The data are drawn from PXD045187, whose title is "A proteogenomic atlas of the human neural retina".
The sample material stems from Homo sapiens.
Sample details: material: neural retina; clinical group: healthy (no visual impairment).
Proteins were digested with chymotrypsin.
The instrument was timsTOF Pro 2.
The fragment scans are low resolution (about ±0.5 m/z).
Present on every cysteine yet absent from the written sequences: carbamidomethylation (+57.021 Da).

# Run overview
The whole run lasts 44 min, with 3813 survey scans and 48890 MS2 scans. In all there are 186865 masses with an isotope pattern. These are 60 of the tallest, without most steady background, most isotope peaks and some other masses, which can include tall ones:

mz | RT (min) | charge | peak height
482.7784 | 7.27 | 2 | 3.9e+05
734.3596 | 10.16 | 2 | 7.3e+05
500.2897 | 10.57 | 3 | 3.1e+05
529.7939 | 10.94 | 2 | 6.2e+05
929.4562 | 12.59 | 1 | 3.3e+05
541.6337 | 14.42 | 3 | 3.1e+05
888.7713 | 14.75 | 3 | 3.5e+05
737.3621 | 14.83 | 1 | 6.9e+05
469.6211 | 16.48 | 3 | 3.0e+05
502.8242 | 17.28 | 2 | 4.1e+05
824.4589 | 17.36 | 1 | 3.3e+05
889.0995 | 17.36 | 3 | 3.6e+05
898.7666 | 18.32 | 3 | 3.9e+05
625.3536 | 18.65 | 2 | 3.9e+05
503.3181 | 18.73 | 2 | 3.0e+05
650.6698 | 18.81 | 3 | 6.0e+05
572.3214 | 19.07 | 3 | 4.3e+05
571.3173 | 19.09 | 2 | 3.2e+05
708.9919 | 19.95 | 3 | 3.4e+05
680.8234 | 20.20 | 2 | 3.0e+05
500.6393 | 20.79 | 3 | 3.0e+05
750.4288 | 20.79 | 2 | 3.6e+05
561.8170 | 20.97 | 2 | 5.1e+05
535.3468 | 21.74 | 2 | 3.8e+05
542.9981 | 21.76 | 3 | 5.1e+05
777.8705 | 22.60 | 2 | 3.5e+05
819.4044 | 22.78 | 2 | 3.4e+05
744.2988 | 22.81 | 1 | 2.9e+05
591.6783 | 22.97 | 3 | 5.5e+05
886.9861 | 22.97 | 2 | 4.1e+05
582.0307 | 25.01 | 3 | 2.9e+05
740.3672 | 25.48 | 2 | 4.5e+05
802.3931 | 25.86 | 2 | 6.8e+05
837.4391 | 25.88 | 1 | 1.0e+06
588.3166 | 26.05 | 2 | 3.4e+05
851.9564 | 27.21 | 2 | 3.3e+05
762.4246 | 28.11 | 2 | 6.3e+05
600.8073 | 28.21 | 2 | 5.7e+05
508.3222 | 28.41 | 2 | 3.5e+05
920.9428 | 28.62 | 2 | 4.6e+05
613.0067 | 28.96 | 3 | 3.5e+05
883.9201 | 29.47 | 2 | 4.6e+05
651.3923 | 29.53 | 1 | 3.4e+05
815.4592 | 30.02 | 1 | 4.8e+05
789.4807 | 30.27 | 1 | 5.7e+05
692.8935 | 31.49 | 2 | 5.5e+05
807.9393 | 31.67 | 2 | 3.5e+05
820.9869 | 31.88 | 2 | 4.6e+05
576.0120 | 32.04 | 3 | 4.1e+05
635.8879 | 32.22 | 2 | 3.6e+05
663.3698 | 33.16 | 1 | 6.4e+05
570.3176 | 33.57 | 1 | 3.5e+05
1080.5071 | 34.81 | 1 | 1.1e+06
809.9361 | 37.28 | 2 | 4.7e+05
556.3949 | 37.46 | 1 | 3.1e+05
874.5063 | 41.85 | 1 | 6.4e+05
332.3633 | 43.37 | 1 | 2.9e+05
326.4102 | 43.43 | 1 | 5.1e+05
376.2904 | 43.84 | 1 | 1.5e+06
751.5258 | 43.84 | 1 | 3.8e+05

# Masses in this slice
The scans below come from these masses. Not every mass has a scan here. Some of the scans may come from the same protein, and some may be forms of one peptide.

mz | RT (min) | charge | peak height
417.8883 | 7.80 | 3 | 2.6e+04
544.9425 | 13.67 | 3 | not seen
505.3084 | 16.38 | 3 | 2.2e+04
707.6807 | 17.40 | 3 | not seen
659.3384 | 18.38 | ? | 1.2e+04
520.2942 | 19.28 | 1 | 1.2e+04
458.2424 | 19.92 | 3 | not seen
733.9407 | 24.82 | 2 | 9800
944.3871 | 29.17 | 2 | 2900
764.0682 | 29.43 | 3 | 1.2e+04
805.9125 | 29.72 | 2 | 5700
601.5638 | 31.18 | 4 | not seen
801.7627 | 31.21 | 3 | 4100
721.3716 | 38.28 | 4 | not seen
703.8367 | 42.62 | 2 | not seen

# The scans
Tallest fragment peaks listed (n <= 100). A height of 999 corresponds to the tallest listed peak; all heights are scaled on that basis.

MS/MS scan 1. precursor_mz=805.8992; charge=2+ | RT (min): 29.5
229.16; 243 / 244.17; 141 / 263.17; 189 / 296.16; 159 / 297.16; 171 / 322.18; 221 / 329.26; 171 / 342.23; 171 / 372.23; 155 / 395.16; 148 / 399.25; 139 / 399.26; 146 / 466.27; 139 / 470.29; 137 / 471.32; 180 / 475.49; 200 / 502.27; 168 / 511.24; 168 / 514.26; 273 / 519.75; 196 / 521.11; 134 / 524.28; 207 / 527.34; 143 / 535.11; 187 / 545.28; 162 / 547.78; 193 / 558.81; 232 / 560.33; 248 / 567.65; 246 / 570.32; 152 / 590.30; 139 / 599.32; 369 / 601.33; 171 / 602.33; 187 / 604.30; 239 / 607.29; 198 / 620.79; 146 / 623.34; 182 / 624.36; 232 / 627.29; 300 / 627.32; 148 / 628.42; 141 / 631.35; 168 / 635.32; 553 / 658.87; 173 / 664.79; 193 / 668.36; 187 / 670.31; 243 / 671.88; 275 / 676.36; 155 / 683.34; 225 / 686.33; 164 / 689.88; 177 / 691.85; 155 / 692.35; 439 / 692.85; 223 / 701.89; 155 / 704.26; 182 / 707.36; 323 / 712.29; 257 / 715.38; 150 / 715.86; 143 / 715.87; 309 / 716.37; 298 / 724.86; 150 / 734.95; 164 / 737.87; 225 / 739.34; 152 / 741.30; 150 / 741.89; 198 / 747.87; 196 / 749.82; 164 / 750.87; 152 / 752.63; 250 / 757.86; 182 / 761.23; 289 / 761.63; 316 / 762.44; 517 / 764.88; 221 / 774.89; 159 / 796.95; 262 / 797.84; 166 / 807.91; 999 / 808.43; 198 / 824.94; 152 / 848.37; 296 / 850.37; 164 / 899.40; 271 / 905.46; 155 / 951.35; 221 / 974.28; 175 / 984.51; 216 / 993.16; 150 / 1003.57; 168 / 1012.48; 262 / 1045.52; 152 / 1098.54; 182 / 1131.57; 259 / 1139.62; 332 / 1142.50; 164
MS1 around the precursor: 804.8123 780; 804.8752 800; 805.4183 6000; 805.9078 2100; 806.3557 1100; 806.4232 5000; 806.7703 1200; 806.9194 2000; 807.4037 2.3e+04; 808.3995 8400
Interpretation: VELEKEFHFNRY [30%] / VELQELNDRFANY [30%] / something else [40%]
From: Homeobox protein Hox-B3 (HOXB3, P14651) (or a close relative), if the peptide is right
Ion assignments for the first candidate:
b2: 229.16
b3: 342.23
b4: 471.32
y4 or b5: 599.32
y9²⁺: 635.32
precursor-H2O²⁺: 796.95
y7 or b8: 1012.48

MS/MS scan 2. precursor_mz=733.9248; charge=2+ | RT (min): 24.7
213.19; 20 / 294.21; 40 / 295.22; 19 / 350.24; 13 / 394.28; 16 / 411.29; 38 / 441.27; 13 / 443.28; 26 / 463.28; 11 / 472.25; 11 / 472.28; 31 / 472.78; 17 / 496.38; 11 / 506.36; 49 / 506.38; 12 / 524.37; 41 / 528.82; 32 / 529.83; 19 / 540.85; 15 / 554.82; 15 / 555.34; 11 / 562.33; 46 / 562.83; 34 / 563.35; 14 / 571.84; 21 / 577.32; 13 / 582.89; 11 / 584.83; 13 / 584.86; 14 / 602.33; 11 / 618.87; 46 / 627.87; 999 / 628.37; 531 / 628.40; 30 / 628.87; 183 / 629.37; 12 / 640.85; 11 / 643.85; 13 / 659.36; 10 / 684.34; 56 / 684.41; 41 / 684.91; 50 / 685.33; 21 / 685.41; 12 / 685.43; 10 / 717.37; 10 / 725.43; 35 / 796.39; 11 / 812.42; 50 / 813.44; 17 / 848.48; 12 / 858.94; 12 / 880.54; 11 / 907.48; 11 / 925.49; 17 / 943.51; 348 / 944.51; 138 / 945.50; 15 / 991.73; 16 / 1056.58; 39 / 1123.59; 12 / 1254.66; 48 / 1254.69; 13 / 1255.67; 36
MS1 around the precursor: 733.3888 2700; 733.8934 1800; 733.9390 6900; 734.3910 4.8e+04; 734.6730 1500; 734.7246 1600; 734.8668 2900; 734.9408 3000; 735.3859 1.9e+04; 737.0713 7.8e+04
Interpretation: VLPTIPEEEAKKL [90%]
From: Peroxiredoxin-6 (PRDX6, P30041)
Ion assignments:
b2: 213.19
b4: 411.29
y8²⁺: 472.28
b5-H2O: 506.36
b5: 524.37
y9²⁺: 528.82
y11-H2O²⁺: 618.87
y11²⁺: 627.87
y12²⁺: 684.34
y8: 943.51
y8 isotope: 944.51
y9: 1056.58
y11: 1254.66

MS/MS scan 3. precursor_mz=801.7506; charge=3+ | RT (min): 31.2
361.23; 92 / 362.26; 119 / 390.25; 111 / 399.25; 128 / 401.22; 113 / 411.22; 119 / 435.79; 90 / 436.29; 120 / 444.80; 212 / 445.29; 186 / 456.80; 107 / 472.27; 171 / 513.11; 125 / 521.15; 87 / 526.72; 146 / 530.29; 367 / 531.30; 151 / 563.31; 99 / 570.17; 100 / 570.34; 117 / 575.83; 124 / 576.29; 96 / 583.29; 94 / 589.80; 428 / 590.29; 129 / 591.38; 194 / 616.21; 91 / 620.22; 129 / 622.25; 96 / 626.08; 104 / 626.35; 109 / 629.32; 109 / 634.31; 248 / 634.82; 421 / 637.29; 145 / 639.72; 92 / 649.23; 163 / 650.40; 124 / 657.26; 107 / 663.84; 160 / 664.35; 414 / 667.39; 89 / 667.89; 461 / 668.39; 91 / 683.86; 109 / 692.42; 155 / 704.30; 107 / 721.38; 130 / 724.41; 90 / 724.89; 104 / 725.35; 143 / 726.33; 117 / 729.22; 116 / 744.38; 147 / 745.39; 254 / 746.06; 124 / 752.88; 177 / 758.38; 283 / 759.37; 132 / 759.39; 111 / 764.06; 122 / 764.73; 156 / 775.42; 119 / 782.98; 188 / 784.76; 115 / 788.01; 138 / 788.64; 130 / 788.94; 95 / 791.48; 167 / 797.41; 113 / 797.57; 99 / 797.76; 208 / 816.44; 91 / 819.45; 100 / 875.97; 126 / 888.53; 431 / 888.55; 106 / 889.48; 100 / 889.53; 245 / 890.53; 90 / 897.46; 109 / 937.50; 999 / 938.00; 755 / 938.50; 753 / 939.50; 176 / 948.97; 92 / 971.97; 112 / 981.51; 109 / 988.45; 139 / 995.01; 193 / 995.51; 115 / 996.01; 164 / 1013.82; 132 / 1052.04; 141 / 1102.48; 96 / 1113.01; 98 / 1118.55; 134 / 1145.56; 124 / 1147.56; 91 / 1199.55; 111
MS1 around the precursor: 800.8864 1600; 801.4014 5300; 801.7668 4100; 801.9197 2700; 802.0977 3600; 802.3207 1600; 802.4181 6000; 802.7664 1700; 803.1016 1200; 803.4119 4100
Interpretation: LGMLDPAEKDEKGMPVTARVVF [99%]
From: Peroxiredoxin-6 (PRDX6, P30041)
Ion assignments:
b5: 530.29
b5 isotope: 531.30
y5: 591.38
b12²⁺: 664.35
y12²⁺: 667.39
y6: 692.42
y13²⁺: 724.89
y7: 791.48
y8: 888.53
y17²⁺: 937.50
y18²⁺: 995.01
y21²⁺: 1145.56
b11: 1199.55

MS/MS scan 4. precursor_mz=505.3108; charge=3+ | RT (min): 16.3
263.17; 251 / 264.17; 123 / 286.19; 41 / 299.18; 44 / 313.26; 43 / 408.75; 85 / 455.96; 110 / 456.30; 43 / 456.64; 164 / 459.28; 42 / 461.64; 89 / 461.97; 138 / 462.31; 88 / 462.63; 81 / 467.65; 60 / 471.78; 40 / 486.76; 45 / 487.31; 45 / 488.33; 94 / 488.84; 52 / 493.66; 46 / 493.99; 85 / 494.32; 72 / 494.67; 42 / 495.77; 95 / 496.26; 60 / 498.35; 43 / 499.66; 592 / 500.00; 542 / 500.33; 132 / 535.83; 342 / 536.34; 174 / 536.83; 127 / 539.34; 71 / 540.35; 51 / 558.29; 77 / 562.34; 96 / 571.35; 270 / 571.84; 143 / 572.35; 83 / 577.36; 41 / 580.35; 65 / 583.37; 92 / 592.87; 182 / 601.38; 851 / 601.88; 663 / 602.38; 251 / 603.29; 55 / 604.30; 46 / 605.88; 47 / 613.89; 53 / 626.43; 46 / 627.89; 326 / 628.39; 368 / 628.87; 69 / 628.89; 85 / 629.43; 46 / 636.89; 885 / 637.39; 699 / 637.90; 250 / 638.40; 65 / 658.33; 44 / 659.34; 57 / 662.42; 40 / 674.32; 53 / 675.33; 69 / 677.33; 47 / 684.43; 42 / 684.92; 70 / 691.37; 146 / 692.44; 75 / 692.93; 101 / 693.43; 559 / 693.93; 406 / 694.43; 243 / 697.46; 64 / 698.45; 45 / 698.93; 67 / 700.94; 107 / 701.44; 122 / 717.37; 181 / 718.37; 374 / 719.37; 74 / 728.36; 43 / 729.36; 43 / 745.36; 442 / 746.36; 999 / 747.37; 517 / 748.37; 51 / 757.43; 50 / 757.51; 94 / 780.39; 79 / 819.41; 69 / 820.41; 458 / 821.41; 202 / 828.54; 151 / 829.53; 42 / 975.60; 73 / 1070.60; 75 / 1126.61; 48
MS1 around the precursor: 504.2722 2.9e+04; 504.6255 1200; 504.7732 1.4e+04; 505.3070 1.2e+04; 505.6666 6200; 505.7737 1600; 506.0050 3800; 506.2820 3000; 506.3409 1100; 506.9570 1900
Interpretation: KLAPEFAKRNVKL [99%]
From: Peroxiredoxin-6 (PRDX6, P30041)
Ion assignments:
b3: 313.26
y8²⁺: 488.33
precursor-H2O³⁺: 499.66
b5: 539.34
y10²⁺: 601.38
b11²⁺: 627.89
y11²⁺: 636.89
y12²⁺: 693.43
y6 or b7: 757.51
y7: 828.54
y7 isotope: 829.53
y8: 975.60

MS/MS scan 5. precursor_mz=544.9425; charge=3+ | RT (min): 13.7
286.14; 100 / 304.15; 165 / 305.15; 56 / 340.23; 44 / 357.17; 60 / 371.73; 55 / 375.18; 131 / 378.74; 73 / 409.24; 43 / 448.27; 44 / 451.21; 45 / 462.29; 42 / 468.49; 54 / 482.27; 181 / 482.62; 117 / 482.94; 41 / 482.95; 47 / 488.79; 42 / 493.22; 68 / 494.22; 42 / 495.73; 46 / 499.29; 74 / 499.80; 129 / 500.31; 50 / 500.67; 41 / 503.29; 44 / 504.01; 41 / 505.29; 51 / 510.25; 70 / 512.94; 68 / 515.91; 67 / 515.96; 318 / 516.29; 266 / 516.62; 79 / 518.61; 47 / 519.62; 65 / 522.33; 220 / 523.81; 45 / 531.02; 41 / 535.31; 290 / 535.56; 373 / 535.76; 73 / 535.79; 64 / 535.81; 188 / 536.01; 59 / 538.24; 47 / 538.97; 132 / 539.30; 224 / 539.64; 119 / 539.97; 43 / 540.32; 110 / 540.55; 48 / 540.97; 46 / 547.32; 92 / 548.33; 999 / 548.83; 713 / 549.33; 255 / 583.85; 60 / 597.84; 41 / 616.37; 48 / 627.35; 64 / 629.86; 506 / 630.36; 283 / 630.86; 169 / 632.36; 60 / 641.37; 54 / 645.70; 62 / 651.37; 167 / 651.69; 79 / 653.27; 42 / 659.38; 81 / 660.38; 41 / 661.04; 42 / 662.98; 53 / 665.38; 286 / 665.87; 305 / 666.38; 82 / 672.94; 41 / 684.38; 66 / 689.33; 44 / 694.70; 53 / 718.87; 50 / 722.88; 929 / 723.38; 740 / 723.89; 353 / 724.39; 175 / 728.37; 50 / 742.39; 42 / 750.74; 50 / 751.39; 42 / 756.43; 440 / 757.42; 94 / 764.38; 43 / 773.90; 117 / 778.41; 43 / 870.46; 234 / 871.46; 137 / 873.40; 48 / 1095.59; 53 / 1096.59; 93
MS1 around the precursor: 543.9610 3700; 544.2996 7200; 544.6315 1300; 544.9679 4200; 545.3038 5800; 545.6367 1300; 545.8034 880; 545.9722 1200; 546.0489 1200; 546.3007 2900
Interpretation: STDAYPKNPHLRAY [99%]
From: Synaptosomal-associated protein 29 (SNAP29, O95721)
Ion assignments:
b3-H2O: 286.14
b3: 304.15
b4: 375.18
y3: 409.24
y12³⁺: 482.27
y8²⁺: 499.80
y13³⁺: 515.96
y4: 522.33
b5: 538.24
precursor-H2O³⁺: 538.97
b10-H2O²⁺: 547.32
y9²⁺: 548.33
y10²⁺: 629.86
y5: 659.38
y5 isotope: 660.38
y11²⁺: 665.38
y12²⁺: 722.88
y6: 756.43
y6 isotope: 757.42
y7: 870.46
y7 isotope: 871.46
y9: 1095.59

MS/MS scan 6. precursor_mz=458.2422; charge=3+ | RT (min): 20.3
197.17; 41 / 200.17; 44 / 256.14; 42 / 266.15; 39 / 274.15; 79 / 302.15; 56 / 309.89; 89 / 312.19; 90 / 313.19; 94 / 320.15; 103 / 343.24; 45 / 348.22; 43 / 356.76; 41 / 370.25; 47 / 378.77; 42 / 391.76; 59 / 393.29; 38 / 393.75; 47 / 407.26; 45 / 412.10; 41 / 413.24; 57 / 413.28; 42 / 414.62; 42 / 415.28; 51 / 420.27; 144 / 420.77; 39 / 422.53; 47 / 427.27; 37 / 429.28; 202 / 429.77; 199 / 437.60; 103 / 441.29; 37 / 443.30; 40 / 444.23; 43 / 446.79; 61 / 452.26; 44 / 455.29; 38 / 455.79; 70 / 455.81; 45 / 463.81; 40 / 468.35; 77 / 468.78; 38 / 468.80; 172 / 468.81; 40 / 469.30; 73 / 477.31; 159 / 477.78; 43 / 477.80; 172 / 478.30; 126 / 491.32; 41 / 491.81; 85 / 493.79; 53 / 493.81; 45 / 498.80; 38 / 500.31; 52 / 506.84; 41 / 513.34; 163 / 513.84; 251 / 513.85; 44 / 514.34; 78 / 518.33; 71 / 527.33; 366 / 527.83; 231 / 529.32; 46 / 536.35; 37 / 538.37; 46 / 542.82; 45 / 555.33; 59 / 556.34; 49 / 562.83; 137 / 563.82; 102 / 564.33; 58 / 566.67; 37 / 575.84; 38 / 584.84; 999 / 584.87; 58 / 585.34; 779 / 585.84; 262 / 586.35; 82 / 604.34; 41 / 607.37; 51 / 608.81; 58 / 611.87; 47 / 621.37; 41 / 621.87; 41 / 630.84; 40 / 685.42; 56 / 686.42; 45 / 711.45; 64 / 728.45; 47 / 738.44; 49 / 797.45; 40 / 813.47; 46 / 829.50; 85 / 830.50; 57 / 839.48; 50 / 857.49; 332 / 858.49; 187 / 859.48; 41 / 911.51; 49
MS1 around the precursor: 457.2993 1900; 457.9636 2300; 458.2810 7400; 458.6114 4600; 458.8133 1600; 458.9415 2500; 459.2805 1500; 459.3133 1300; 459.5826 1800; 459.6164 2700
Interpretation: TAEKRVATPVDW [99%]
From: Peroxiredoxin-6 (PRDX6, P30041)
Ion assignments:
y2: 320.15
b8-H2O²⁺: 420.27
b8²⁺: 429.28
b9-H2O²⁺: 468.80
b9²⁺: 477.80
b10²⁺: 527.33
b11²⁺: 584.84
b8: 857.49
b8 isotope: 858.49

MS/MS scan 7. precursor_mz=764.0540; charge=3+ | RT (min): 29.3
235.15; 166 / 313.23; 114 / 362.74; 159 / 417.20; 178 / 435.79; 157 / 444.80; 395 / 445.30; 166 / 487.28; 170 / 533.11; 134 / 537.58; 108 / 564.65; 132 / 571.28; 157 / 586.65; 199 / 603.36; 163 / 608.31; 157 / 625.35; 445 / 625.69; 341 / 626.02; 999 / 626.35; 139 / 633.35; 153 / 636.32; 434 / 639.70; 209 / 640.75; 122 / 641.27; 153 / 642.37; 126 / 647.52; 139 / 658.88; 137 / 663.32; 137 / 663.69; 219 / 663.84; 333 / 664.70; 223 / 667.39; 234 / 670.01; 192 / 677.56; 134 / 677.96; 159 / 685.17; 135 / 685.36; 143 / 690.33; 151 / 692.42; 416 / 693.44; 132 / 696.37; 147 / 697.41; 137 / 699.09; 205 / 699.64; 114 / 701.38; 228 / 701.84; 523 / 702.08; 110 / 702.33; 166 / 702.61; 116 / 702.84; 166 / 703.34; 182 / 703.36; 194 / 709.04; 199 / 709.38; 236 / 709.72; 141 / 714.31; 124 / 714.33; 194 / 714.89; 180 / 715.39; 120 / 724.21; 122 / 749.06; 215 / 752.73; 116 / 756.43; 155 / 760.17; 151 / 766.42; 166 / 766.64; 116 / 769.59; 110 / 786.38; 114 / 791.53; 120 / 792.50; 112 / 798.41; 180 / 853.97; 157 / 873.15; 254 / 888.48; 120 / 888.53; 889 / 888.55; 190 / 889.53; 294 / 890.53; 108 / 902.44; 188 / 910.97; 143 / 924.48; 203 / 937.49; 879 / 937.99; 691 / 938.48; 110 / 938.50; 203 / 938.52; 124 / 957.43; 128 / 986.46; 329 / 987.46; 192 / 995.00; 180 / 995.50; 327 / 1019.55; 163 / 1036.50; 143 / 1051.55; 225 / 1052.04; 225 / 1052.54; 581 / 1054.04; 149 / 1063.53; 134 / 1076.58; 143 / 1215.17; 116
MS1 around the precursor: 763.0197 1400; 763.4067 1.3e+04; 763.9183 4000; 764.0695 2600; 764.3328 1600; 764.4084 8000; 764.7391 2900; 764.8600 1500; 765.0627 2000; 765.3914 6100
Against scan 3, the neutral mass is about 113.09 Da lighter. The peaks in common include scan 3's y6, y7, y8, y12²⁺, y17²⁺ and y18²⁺. Shifted by that mass: scan 3's b5 to 417.20 (b4 here).
Interpretation: GMLDPAEKDEKGMPVTARVVF [99%]
From: Peroxiredoxin-6 (PRDX6, P30041)
Ion assignments:
b4: 417.20
y8²⁺: 444.80
y17³⁺: 625.35
b12²⁺: 636.32
y18³⁺: 663.84
y12²⁺: 667.39
y6: 692.42
y6 isotope: 693.44
b13²⁺: 701.84
b7: 714.33
y7: 791.53
y8: 888.53
y17²⁺: 937.49
b9: 957.43
y18²⁺: 995.50
y9: 1019.55
y19²⁺: 1051.55
y10: 1076.58

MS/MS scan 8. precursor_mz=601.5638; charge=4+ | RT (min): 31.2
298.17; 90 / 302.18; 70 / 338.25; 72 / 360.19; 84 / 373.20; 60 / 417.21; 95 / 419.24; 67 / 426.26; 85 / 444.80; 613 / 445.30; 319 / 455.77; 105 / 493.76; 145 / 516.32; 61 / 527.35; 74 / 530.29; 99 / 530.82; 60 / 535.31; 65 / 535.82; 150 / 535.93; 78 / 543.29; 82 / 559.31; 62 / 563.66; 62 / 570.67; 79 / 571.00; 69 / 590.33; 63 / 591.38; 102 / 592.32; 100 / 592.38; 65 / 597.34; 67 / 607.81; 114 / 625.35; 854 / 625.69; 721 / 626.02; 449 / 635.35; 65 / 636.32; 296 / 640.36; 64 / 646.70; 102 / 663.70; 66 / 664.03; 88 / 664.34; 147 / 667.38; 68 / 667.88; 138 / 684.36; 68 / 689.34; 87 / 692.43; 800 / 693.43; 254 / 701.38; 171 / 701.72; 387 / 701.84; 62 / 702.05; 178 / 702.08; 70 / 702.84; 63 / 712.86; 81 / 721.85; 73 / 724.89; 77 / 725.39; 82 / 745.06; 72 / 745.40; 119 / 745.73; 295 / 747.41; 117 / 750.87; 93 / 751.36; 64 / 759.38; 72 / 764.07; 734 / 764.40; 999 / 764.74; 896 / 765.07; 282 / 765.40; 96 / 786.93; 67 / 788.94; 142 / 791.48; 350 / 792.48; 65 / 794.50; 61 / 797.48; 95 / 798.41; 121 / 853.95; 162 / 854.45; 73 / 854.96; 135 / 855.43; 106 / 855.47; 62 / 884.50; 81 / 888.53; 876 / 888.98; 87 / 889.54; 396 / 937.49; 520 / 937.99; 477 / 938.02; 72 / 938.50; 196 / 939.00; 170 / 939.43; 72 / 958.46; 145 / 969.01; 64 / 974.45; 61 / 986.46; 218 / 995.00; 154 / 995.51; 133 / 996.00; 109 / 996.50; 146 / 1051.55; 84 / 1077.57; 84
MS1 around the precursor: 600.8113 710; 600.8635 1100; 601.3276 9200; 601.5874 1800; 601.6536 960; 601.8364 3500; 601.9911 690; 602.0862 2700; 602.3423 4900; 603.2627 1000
The same neutral mass as scan 3, in a different charge state and at about the same time. Shared peaks include that scan's y5, y6, y7, y8, y12²⁺, y13²⁺, y17²⁺ and y18²⁺.
Interpretation: LGMLDPAEKDEKGMPVTARVVF [99%]
From: Peroxiredoxin-6 (PRDX6, P30041)
Ion assignments:
b3: 302.18
y8²⁺: 444.80
b5: 530.29
b10²⁺: 535.82
y5: 591.38
y17³⁺: 625.35
b12²⁺: 664.34
y12²⁺: 667.38
y6: 692.43
y6 isotope: 693.43
y19³⁺: 701.72
y13²⁺: 724.89
y21³⁺: 764.40
y14²⁺: 788.94
y7: 791.48
y7 isotope: 792.48
y15²⁺: 853.95
y8: 888.53
y16²⁺: 888.98
y17²⁺: 937.49
y18²⁺: 995.00
y19²⁺: 1051.55

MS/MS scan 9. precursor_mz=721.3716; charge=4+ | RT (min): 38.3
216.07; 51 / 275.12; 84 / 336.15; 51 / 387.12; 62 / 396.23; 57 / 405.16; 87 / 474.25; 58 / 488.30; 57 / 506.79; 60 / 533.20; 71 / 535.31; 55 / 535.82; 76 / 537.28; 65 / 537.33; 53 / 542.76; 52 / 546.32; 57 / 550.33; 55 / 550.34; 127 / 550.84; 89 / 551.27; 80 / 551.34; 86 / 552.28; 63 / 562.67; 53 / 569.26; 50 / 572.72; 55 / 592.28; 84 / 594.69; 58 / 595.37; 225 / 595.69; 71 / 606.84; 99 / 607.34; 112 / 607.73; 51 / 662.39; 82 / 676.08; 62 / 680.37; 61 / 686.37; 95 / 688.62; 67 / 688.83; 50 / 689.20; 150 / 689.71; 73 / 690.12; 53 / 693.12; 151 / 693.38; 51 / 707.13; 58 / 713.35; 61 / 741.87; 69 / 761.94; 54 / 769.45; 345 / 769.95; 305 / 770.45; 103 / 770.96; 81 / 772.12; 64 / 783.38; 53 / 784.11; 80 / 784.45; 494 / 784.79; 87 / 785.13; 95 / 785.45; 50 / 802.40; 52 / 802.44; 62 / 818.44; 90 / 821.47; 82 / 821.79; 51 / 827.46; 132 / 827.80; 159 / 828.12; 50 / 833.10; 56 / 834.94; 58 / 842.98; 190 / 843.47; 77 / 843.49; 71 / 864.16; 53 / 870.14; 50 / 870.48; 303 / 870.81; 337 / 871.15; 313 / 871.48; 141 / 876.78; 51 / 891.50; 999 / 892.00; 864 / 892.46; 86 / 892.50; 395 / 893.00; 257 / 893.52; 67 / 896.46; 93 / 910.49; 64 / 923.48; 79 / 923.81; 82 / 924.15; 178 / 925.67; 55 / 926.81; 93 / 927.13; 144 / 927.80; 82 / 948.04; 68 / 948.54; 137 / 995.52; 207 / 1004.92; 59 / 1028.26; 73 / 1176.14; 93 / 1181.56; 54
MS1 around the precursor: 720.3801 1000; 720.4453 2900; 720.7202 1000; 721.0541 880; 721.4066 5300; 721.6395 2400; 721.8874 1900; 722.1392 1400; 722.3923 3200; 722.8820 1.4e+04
Interpretation: NCEEPTEKLPFPIIDDRNRELAIL [99%]
From: Peroxiredoxin-6 (PRDX6, P30041)
Ion assignments:
b2: 275.12
b3-NH3: 387.12
b4: 533.20
y9²⁺: 550.34
y13²⁺: 769.45
y20³⁺: 784.45
y21³⁺: 827.46
y14²⁺: 842.98
y22³⁺: 870.48
y15²⁺: 891.50
y23³⁺: 923.81
y16²⁺: 948.54
y20²⁺: 1176.14
b10-NH3: 1181.56

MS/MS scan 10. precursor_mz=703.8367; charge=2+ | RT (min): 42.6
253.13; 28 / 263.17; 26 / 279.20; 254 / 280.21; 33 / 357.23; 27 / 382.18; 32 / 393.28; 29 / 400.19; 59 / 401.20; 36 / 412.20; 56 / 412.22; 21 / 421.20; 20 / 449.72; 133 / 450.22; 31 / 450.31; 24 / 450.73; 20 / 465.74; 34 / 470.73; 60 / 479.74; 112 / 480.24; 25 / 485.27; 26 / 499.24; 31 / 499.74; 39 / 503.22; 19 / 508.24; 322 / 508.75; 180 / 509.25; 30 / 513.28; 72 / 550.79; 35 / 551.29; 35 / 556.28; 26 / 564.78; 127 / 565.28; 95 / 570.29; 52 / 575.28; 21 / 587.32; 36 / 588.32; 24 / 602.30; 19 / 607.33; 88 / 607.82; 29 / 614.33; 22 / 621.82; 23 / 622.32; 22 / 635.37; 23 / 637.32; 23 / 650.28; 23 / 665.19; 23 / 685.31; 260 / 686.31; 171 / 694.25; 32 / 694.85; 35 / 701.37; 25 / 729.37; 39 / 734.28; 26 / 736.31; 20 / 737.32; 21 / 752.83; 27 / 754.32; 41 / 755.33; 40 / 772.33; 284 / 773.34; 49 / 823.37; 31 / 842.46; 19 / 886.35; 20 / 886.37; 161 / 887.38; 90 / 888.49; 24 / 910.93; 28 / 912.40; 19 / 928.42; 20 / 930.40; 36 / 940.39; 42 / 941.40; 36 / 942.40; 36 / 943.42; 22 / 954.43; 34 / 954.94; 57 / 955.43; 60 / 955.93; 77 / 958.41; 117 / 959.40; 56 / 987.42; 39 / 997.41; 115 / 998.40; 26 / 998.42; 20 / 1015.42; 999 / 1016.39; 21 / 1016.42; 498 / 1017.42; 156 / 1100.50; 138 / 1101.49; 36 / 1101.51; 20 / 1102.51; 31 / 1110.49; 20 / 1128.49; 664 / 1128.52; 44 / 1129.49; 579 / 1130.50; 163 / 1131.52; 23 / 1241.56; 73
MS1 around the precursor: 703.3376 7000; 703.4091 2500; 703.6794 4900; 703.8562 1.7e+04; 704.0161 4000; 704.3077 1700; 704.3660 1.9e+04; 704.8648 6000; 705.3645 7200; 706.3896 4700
Interpretation: HDFLGDSWGILF [99%]
From: Peroxiredoxin-6 (PRDX6, P30041)
Ion assignments:
b2: 253.13
y2: 279.20
b3-H2O: 382.18
b3: 400.19
b8²⁺: 479.74
a4: 485.27
b9²⁺: 508.24
b4: 513.28
b10²⁺: 564.78
b5: 570.29
y5: 635.37
b6: 685.31
b7-H2O: 754.32
b7: 772.33
b7 isotope: 773.34
a8: 930.40
b8-H2O: 940.39
b8: 958.41
b8 isotope: 959.40
a9: 987.42
b9-H2O: 997.41
b9-H2O isotope: 998.40
b9: 1015.42
b9 isotope: 1016.39
a10: 1100.50
b10-H2O: 1110.49
b10: 1128.49
b11: 1241.56

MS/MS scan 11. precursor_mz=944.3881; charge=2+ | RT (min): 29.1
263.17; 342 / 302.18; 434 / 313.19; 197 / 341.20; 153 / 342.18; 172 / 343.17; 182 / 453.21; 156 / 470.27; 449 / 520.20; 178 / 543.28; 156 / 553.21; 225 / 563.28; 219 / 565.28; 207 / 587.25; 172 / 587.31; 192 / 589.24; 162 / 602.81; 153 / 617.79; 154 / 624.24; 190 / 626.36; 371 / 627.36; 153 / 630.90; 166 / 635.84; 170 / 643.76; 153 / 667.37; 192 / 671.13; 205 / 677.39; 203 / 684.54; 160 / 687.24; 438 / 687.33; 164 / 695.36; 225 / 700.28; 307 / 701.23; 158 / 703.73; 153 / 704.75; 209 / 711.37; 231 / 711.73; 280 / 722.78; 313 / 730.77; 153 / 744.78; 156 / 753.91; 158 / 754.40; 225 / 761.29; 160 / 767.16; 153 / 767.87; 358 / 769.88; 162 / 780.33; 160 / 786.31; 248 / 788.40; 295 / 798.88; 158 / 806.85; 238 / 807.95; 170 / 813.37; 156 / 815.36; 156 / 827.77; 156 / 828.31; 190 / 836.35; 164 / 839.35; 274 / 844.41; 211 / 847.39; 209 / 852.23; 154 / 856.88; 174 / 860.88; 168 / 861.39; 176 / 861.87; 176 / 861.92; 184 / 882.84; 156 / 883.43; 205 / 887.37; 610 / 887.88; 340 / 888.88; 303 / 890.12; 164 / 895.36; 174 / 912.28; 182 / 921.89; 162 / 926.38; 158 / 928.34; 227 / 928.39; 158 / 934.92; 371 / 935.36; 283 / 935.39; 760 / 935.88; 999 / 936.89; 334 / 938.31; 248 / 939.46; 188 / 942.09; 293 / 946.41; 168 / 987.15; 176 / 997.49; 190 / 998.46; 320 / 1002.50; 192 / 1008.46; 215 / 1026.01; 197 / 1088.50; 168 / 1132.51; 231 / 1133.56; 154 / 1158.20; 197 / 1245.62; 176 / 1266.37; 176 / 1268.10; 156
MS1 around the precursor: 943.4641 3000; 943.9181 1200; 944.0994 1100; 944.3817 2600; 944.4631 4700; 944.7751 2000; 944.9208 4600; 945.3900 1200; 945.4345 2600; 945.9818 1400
Interpretation: NPFDDDGEDEGARPAPW [99%]
From: Synaptosomal-associated protein 29 (SNAP29, O95721)
Ion assignments:
y2: 302.18
b3-H2O: 341.20
b3-NH3: 342.18
y4: 470.27
b5: 589.24
y5: 626.36
y5 isotope: 627.36
b6-NH3: 687.24
y7: 754.40
b7: 761.29
y8: 883.43
y16²⁺: 887.37
precursor-H2O²⁺: 935.88
y9: 998.46

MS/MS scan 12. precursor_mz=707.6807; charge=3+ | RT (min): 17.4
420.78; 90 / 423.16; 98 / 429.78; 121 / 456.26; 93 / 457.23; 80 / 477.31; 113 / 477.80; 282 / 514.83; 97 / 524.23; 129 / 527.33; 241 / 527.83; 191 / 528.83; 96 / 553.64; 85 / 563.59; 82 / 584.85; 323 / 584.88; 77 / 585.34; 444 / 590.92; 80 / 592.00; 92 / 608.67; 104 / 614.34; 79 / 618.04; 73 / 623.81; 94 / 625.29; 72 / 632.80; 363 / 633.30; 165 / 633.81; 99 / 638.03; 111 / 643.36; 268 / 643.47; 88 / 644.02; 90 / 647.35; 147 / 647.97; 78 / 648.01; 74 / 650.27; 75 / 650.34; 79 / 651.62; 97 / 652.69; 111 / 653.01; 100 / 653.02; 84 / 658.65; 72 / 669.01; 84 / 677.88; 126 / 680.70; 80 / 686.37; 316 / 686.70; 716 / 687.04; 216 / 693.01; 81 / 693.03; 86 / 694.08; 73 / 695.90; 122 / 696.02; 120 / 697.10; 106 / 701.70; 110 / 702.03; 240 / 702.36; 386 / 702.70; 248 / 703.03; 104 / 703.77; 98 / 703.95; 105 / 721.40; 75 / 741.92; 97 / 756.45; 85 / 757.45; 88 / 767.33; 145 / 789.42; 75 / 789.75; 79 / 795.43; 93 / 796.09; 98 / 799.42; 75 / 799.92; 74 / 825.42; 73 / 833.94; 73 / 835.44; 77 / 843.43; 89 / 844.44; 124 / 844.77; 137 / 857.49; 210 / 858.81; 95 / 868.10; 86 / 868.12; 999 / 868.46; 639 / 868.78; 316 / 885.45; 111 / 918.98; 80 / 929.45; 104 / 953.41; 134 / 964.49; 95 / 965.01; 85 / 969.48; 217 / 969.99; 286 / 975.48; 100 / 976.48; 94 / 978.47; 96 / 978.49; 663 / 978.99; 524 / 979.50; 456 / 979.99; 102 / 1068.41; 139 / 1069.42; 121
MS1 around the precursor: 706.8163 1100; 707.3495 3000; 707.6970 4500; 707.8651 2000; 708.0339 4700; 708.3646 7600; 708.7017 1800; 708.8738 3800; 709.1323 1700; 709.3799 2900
Compared with scan 6, the neutral mass is about 748.32 Da heavier. Shared peaks include scan 6's b8 and b10²⁺. Shifted by that mass: that scan's y2 to 1068.41 (y9 here).
Interpretation: TAEKRVATPVDWKDGDSVM[Oxidation] [99%]
From: Peroxiredoxin-6 (PRDX6, P30041)
Ion assignments:
y5: 524.23
b10²⁺: 527.33
y11²⁺: 632.80
b12²⁺: 677.88
b13²⁺: 741.92
b7: 756.45
y7: 767.33
b14²⁺: 799.42
b8: 857.49
b16²⁺: 885.45
y8: 953.41
b18²⁺: 978.49
y9: 1068.41

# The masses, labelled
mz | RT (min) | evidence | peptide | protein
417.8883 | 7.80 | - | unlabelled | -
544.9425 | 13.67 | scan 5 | STDAYPKNPHLRAY | SNAP29
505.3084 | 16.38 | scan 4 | KLAPEFAKRNVKL | PRDX6
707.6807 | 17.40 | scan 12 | TAEKRVATPVDWKDGDSVM[Oxidation] | PRDX6
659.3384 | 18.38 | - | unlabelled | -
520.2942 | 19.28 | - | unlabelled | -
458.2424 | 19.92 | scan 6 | TAEKRVATPVDW | PRDX6
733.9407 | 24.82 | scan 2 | VLPTIPEEEAKKL | PRDX6
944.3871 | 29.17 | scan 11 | NPFDDDGEDEGARPAPW | SNAP29
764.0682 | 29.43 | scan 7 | GMLDPAEKDEKGMPVTARVVF | PRDX6
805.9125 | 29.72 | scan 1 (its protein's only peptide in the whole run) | VELEKEFHFNRY (only a guess) | HOXB3 (or a close relative), if the peptide is right (rests on one peptide)
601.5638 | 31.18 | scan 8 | LGMLDPAEKDEKGMPVTARVVF | PRDX6
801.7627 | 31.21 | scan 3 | LGMLDPAEKDEKGMPVTARVVF | PRDX6
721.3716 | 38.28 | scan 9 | NCEEPTEKLPFPIIDDRNRELAIL | PRDX6
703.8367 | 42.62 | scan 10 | HDFLGDSWGILF | PRDX6

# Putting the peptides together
- Scans 2, 3, 4, 6, 7, 8, 9, 10 and 12: 8 peptides of Peroxiredoxin-6 (PRDX6, P30041). These scans cover residues 26-37, 56-68, 90-135 and 170-201 of its 224 residues.
- Scans 5 and 11: 2 peptides of Synaptosomal-associated protein 29 (SNAP29, O95721). These scans cover residues 9-25 and 185-198 of its 258 residues.